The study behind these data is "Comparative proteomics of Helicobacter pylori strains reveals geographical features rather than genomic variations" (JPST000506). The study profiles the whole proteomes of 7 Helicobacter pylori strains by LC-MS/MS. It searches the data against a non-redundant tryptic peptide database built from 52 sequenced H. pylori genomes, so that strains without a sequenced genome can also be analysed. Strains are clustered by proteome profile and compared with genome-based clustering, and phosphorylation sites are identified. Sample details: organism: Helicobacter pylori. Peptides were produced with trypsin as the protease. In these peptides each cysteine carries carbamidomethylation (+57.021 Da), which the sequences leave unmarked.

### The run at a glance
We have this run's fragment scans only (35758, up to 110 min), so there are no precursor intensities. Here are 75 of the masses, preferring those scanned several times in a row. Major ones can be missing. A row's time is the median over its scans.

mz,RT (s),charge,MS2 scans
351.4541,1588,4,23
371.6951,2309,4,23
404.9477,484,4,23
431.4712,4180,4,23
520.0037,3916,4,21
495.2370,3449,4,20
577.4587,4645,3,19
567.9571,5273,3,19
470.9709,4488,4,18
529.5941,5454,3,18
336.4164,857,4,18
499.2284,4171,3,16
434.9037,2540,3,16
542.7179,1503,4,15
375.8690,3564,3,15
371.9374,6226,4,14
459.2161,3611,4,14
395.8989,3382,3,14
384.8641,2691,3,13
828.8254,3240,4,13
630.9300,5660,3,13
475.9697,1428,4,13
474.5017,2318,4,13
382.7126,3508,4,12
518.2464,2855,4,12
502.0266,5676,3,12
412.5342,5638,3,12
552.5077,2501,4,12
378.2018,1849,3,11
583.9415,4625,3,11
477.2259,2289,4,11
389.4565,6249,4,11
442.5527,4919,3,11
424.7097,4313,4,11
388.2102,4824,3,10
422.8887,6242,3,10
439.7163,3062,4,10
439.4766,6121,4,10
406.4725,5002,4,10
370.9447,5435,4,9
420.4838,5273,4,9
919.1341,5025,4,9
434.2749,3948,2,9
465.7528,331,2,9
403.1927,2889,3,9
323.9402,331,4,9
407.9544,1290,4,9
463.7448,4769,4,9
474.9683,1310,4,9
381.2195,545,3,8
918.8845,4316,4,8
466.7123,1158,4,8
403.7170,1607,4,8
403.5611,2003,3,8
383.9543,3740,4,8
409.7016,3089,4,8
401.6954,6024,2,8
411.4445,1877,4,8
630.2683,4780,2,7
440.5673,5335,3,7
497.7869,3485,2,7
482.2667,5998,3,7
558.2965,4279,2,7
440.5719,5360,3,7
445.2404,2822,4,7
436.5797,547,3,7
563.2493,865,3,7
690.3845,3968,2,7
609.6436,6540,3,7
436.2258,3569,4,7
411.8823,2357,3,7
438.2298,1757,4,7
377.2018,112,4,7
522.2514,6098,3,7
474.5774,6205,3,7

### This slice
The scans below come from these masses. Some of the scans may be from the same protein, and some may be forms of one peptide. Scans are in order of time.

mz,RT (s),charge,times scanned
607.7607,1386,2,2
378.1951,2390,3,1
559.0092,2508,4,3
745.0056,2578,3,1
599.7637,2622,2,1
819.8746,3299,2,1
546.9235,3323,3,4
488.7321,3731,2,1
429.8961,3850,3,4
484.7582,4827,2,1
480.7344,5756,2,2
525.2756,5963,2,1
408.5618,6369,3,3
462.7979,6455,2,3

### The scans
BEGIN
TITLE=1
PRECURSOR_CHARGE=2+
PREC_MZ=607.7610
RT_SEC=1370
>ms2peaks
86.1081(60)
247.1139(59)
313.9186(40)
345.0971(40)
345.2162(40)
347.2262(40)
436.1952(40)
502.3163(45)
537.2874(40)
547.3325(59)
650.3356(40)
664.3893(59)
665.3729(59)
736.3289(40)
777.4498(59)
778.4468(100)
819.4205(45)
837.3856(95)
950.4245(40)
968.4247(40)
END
Candidates:
#1 VM[Oxidation]MTNCDSIK | fairly confident
Assigned peaks: b2 (247.1139), y3 (347.2262), y6 (736.3289), y7 (837.3856), y8-H2O (950.4245), y8 (968.4247)

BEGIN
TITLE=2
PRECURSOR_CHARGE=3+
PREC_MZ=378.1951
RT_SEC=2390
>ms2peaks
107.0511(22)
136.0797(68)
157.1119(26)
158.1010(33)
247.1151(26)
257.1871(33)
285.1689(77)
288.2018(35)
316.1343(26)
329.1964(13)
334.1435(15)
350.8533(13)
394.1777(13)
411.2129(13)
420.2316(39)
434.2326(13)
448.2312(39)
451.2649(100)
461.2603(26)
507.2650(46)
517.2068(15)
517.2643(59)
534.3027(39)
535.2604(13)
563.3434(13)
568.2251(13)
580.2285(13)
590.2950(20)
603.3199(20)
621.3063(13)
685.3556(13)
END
Candidates:
#1 RQYSM[Oxidation]YLR | confident
Assigned peaks: b2 (285.1689), y2 (288.2018), a3 (420.2316), b3 (448.2312), y3 (451.2649), a4 (507.2650), y4-CH4SO (534.3027), b4 (535.2604)

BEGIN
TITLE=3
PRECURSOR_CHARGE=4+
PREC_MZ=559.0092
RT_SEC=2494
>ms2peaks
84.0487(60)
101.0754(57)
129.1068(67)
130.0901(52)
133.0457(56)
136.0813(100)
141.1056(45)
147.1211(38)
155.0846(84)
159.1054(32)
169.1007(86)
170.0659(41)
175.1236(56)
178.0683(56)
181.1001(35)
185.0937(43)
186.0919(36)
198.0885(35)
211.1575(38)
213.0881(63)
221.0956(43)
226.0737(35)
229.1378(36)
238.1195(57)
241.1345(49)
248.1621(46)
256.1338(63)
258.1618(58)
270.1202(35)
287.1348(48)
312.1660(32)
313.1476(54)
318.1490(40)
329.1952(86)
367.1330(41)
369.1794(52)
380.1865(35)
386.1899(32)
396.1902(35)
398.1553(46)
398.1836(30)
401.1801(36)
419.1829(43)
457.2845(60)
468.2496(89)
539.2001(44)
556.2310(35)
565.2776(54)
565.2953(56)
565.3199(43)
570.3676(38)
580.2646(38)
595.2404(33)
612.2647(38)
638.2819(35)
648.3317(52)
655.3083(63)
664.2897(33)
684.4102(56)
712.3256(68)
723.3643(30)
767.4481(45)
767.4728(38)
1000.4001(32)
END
Candidates:
#1 VPDGQTGGCQPASGTPGTPGYTK | fairly confident
Assigned peaks: y2 (248.1621), b4 (369.1794), y4 (468.2496), y5 (565.2953), b6-H2O (580.2646), b7-NH3 (638.2819), y6-H2O (648.3317), b7 (655.3083), b8 (712.3256), y7 (723.3643), b10 (1000.4001)

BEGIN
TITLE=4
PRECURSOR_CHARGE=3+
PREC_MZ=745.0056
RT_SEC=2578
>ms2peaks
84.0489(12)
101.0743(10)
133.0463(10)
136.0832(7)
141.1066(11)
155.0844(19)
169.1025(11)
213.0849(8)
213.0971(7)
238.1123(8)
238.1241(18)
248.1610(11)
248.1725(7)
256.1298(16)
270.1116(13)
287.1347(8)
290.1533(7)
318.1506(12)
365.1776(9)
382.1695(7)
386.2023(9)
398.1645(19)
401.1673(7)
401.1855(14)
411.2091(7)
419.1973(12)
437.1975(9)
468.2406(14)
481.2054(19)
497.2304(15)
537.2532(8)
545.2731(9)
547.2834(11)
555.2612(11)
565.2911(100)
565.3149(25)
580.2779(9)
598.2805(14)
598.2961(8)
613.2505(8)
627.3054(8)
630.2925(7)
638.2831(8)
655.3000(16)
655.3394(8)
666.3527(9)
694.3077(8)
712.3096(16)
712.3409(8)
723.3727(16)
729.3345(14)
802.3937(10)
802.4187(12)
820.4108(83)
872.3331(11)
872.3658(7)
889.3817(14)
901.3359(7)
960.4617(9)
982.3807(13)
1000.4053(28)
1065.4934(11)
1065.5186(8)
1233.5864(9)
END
Same neutral mass as scan 3, at another charge. Shared peaks include scan 3's b7, b8, b10, y2, y4, y5 and y7.
Candidates:
#1 VPDGQTGGCQPASGTPGTPGYTK | confident
Assigned peaks: internal-PD (213.0849), y2 (248.1610), internal-PAS (256.1298), internal-GQT (287.1347), internal-PDGQ (398.1645), y4 (468.2406), b5 (497.2304), y5-H2O (547.2834), y5 (565.2911), b6-H2O (580.2779), b6 (598.2805), a7 (627.3054), b7-NH3 (638.2831), b7 (655.3000), y6 (666.3527), b8-H2O (694.3077), b8 (712.3096), y7 (723.3727), y8-H2O (802.4187), y8 (820.4108), b9 (872.3658), y10-H2O (960.4617), b10-H2O (982.3807), b10 (1000.4053), y11 (1065.5186), y13 (1233.5864)

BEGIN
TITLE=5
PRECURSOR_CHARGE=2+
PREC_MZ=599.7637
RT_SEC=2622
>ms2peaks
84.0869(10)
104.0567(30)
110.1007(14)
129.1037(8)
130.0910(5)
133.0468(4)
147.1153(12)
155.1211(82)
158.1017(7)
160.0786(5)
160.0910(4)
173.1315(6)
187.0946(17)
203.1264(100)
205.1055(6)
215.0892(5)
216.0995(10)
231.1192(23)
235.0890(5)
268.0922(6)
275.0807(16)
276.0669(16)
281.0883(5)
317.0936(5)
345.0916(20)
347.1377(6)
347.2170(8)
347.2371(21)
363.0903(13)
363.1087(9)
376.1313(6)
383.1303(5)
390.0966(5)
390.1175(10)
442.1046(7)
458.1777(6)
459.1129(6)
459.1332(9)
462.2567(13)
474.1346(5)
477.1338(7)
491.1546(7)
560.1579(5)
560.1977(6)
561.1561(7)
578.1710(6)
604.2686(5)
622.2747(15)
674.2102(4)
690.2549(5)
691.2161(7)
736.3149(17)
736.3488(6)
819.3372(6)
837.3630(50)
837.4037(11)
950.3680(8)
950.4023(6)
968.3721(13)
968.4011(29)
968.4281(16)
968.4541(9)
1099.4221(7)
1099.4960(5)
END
Compared with scan 1, this peptide measures about 15.99 Da lighter. Recurring here: that scan's y6 and y8. Shifted by that mass: that scan's b2 to 231.1192.
Candidates:
#1 VMMTNCDSIK | confident
Assigned peaks: y1-H2O (129.1037), y1 (147.1153), b2 (231.1192), y4 (462.2567), y5-H2O (604.2686), y5 (622.2747), y6 (736.3149), y7 (837.3630), y8-H2O (950.4023), y8 (968.4281)

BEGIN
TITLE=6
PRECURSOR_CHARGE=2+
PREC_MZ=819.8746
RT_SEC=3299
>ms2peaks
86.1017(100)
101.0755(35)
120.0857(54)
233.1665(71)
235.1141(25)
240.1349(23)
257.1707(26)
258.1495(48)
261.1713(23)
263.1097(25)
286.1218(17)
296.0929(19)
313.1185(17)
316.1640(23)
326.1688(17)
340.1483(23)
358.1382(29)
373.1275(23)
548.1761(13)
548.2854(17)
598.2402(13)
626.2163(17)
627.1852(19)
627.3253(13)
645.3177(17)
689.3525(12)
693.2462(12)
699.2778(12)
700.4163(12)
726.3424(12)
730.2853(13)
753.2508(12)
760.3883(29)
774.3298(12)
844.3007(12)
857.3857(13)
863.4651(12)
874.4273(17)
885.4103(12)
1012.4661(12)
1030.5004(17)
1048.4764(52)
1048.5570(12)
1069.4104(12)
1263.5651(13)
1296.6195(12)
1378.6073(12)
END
Candidates:
#1 IFDSQSSNDQELQK | fairly confident
Assigned peaks: a2 (233.1665), y2-NH3 (258.1495), internal-NDQ (358.1382), y6 (760.3883), y7-NH3 (857.3857), y7 (874.4273), y9-H2O (1030.5004), y9 (1048.4764), y11 (1263.5651), y12 (1378.6073)

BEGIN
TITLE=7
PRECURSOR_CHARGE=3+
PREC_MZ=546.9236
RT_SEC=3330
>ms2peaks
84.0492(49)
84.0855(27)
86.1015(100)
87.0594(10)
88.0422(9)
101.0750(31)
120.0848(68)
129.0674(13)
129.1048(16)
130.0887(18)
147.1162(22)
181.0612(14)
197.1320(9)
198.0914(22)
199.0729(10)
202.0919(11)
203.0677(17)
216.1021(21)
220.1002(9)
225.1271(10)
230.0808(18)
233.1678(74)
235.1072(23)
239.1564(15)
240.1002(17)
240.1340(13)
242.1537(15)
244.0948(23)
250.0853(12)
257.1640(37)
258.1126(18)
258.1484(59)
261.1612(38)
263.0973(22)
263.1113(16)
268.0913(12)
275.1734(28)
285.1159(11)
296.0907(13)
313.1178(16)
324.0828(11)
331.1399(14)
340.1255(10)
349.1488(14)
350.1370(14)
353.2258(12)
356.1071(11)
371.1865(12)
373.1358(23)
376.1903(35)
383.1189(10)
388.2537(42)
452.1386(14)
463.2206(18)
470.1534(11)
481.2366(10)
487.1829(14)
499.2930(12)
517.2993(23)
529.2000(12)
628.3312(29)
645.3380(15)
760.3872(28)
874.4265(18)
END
Candidates:
#1 IFDSQSSNDQELQK | confident
Assigned peaks: y1-NH3 (130.0887), a2 (233.1678), y2-H2O (257.1640), y2-NH3 (258.1484), b2 (261.1612), y2 (275.1734), internal-FDS (350.1370), internal-DQE (373.1358), b3 (376.1903), y3 (388.2537), b4 (463.2206), y8++ (481.2366), internal-NDQE (487.1829), y4-H2O (499.2930), y4 (517.2993), y5-NH3 (628.3312), y6 (760.3872), y7 (874.4265)

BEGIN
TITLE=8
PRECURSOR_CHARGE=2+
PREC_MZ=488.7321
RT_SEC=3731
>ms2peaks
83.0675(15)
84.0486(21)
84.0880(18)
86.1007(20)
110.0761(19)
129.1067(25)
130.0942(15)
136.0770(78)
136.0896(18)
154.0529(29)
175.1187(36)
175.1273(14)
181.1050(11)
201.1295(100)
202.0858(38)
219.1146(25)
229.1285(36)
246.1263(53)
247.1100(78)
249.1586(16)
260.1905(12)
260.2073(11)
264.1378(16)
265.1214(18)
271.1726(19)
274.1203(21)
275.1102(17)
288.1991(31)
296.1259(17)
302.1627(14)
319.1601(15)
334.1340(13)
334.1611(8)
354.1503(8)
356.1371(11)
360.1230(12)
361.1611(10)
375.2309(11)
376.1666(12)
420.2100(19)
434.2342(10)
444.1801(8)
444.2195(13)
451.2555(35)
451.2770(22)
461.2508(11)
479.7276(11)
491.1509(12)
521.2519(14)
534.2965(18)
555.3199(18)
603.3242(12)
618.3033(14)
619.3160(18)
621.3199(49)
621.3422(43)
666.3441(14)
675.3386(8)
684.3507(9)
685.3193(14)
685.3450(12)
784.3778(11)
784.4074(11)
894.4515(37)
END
Candidates:
#1 QYSM[Oxidation]YLR | fairly confident
Assigned peaks: Imm-Y (136.0770), y1 (175.1187), a2 (264.1378), y2-NH3 (271.1726), b2-H2O (274.1203), y2 (288.1991), y5-H2O++ (334.1611), y3-NH3 (434.2342), p-H2O++ (479.7276), y5 (685.3450)

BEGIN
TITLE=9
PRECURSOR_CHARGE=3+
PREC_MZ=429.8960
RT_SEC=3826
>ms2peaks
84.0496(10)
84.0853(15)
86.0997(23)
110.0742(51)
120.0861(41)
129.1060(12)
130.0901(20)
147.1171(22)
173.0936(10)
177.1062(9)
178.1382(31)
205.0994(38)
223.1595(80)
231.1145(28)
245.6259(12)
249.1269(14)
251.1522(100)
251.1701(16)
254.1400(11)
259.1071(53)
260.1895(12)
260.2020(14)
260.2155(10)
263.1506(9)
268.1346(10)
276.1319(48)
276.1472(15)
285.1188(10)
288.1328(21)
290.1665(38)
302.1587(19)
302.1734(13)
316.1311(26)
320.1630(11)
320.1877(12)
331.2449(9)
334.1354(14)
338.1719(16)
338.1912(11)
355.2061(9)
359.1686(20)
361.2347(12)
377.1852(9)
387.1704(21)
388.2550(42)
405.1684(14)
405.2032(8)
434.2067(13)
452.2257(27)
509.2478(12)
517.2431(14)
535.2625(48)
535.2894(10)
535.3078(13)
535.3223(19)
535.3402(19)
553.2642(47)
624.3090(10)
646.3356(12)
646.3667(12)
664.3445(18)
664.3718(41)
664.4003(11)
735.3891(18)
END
Candidates:
#1 HISNTAEFGAIK | confident
Assigned peaks: Imm-H (110.0742), a2 (223.1595), b2 (251.1522), y2 (260.2020), b5-H2O++ (268.1346), internal-FGA (276.1319), b7++ (377.1852), y4 (388.2550), b4-H2O (434.2067), b4 (452.2257), b5-H2O (535.2625), y5 (535.3223), b5 (553.2642), b6 (624.3090), y6-H2O (646.3667), y6 (664.3718), y7 (735.3891)

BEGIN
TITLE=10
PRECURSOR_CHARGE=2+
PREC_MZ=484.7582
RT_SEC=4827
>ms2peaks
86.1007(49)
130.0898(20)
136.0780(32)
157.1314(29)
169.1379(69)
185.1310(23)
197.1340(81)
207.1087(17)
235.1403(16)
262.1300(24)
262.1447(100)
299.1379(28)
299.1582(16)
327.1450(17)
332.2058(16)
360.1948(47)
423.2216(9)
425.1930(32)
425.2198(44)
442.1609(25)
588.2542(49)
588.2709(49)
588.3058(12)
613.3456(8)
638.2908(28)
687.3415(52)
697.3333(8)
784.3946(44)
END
Candidates:
#1 ALPVYYDK | confident
Assigned peaks: y1-NH3 (130.0898), Imm-Y (136.0780), b2 (185.1310), y2 (262.1447), internal-PVY (360.1948), y4 (588.2709), internal-PVYYD (638.2908), y5 (687.3415), y6 (784.3946)

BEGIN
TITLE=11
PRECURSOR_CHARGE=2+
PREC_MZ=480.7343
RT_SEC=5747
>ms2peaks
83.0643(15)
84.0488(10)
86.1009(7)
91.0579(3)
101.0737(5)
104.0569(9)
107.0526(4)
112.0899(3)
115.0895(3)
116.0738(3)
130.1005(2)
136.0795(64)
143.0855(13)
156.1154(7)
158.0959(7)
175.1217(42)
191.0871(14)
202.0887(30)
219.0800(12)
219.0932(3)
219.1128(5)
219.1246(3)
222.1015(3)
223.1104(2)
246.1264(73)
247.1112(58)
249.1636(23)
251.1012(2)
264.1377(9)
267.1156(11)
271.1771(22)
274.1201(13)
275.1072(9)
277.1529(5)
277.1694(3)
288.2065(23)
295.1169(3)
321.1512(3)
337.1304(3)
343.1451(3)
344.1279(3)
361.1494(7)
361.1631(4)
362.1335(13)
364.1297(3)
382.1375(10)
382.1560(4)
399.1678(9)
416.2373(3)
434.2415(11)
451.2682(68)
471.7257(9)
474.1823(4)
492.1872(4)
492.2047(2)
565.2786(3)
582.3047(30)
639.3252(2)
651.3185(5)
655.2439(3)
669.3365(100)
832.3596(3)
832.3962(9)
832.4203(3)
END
Compared with scan 8, this peptide measures about 16.00 Da lighter. Shared peaks include that scan's y1 and y2. Shifted by that mass: scan 8's y5 to 669.3365.
Candidates:
#1 QYSMYLR | confident
Assigned peaks: y1 (175.1217), internal-SM (219.0800), internal-YS (251.1012), a2 (264.1377), y2-NH3 (271.1771), b2-H2O (274.1201), b2-NH3 (275.1072), internal-YL (277.1529), y2 (288.2065), b3-H2O (361.1494), b3-NH3 (362.1335), y3-NH3 (434.2415), y3 (451.2682), p-H2O++ (471.7257), b4-H2O (492.1872), y4-NH3 (565.2786), y4 (582.3047), y5-H2O (651.3185), b5-H2O (655.2439), y5 (669.3365), y6 (832.3962)

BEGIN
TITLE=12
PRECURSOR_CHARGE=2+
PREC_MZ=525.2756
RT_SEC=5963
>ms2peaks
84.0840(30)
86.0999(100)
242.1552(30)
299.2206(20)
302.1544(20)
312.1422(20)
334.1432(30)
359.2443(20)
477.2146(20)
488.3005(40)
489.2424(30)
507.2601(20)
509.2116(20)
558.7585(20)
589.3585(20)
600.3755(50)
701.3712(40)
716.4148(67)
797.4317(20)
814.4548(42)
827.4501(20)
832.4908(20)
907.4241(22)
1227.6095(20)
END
Candidates: no confident match

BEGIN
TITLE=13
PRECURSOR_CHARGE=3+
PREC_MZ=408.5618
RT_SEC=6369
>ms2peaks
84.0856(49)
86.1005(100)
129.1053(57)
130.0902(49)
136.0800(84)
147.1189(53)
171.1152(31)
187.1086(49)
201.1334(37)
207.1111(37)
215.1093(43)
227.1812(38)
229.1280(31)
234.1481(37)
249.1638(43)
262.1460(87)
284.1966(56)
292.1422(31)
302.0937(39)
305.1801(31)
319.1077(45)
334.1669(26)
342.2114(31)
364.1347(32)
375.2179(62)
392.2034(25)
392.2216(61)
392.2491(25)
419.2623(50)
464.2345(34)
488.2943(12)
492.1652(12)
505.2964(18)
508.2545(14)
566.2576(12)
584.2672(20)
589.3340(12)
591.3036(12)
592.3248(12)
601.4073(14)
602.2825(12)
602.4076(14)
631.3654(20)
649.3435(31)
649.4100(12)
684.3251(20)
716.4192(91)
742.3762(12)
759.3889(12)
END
Candidates:
#1 IGLYQGSLSASK | confident
Assigned peaks: b2 (171.1152), y2 (234.1481), b3 (284.1966), y3 (305.1801), y4 (392.2216), y5 (505.2964), y6 (592.3248), y7 (649.3435), y8-H2O (759.3889)

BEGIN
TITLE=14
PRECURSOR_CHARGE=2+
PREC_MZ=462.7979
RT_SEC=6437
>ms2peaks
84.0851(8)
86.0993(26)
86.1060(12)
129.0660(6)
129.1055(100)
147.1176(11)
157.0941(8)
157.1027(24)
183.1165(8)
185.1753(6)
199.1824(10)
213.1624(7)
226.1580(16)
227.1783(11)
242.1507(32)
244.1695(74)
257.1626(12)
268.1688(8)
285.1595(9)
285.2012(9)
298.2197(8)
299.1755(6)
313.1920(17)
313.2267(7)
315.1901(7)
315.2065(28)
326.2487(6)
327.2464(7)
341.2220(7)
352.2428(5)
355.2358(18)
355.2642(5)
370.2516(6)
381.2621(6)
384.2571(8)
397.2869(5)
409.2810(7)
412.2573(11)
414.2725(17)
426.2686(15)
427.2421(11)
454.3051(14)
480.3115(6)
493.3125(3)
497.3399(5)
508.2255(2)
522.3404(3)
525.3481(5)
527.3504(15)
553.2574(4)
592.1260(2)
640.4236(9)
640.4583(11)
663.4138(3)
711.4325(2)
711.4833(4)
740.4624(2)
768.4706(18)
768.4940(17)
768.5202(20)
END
Candidates:
#1 GVGAILVAPK | confident
Assigned peaks: Imm-L/I (86.0993), a2 (129.1055), b2 (157.0941), y2-H2O (226.1580), internal-GAI (242.1507), y2 (244.1695), a4 (257.1626), internal-VAP (268.1688), b4 (285.1595), y3 (315.2065), internal-ILV (326.2487), internal-VGAI (341.2220), internal-GAIL (355.2358), internal-AILV (397.2869), y4 (414.2725), b6-H2O (493.3125), y5 (527.3504), b8-H2O (663.4138), y7 (711.4833), y8 (768.4940)

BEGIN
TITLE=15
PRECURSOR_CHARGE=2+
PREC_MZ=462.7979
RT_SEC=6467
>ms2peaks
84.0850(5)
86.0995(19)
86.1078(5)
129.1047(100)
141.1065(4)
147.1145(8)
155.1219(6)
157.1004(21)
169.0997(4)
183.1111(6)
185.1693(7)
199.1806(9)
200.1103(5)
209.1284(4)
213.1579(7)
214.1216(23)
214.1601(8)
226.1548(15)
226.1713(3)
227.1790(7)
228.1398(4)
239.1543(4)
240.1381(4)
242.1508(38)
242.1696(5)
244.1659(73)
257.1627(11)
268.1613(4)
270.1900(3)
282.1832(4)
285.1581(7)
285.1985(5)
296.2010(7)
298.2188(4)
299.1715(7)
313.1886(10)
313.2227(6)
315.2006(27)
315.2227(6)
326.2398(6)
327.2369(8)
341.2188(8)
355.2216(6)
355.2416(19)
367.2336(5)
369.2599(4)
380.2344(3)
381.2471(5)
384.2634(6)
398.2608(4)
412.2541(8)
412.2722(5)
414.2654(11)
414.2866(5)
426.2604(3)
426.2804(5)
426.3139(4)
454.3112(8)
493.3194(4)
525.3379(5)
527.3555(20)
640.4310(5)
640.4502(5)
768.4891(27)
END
The same precursor as scan 14. Shared peaks include scan 14's b4, y2, y3, y4, y5 and y8.
Candidates:
#1 GVGAILVAPK | confident
Assigned peaks: a2 (129.1047), y1 (147.1145), internal-LV (213.1579), b3 (214.1216), y2-H2O (226.1548), internal-GAI (242.1508), y2 (244.1659), a4 (257.1627), b4 (285.1581), y3 (315.2006), internal-VGAI (341.2188), b5-H2O (380.2344), internal-LVAP (381.2471), y4 (414.2654), b6-H2O (493.3194), y5 (527.3555), y6 (640.4310), y8 (768.4891)

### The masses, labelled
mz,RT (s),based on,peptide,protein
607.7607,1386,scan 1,VM[Oxidation]MTNCDSIK,Transglycosylase SLT domain-containing protein (A0ABD7CCM2)
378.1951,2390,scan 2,RQYSM[Oxidation]YLR,Outer membrane protein (A0A3N5D0Z8)
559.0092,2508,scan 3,VPDGQTGGCQPASGTPGTPGYTK,Outer membrane protein (A0A3N5D0Z8)
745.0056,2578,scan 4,VPDGQTGGCQPASGTPGTPGYTK,Outer membrane protein (A0A3N5D0Z8)
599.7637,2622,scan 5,VMMTNCDSIK,Transglycosylase SLT domain-containing protein (A0ABD7CCM2)
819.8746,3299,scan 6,IFDSQSSNDQELQK,Transglycosylase SLT domain-containing protein (A0ABD7CCM2)
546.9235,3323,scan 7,IFDSQSSNDQELQK,Transglycosylase SLT domain-containing protein (A0ABD7CCM2)
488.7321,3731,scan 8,QYSM[Oxidation]YLR,Outer membrane protein (A0A3N5D0Z8)
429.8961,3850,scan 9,HISNTAEFGAIK,ilvC
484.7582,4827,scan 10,ALPVYYDK,ilvC
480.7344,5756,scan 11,QYSMYLR,Outer membrane protein (A0A3N5D0Z8)
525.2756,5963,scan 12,unknown,-
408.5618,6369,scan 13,IGLYQGSLSASK,a variant or close relative of ilvC
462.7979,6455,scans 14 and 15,GVGAILVAPK,ilvC

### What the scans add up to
- Scans 1, 5, 6 and 7: 2 peptides of Transglycosylase SLT domain-containing protein (HGK51_04745, A0ABD7CCM2). These scans cover residues 55-64 and 210-223 of its 355 residues.
- Scans 2, 3, 4, 8 and 11: 3 peptides of Outer membrane protein (EGW01_03460, A0A3N5D0Z8). These scans cover residues 105-127 and 376-383 of its 388 residues.
- Scans 9, 10, 13, 14 and 15: 4 peptides of Ketol-acid reductoisomerase (NADP(+)) (ilvC, O25097) or of its close relatives.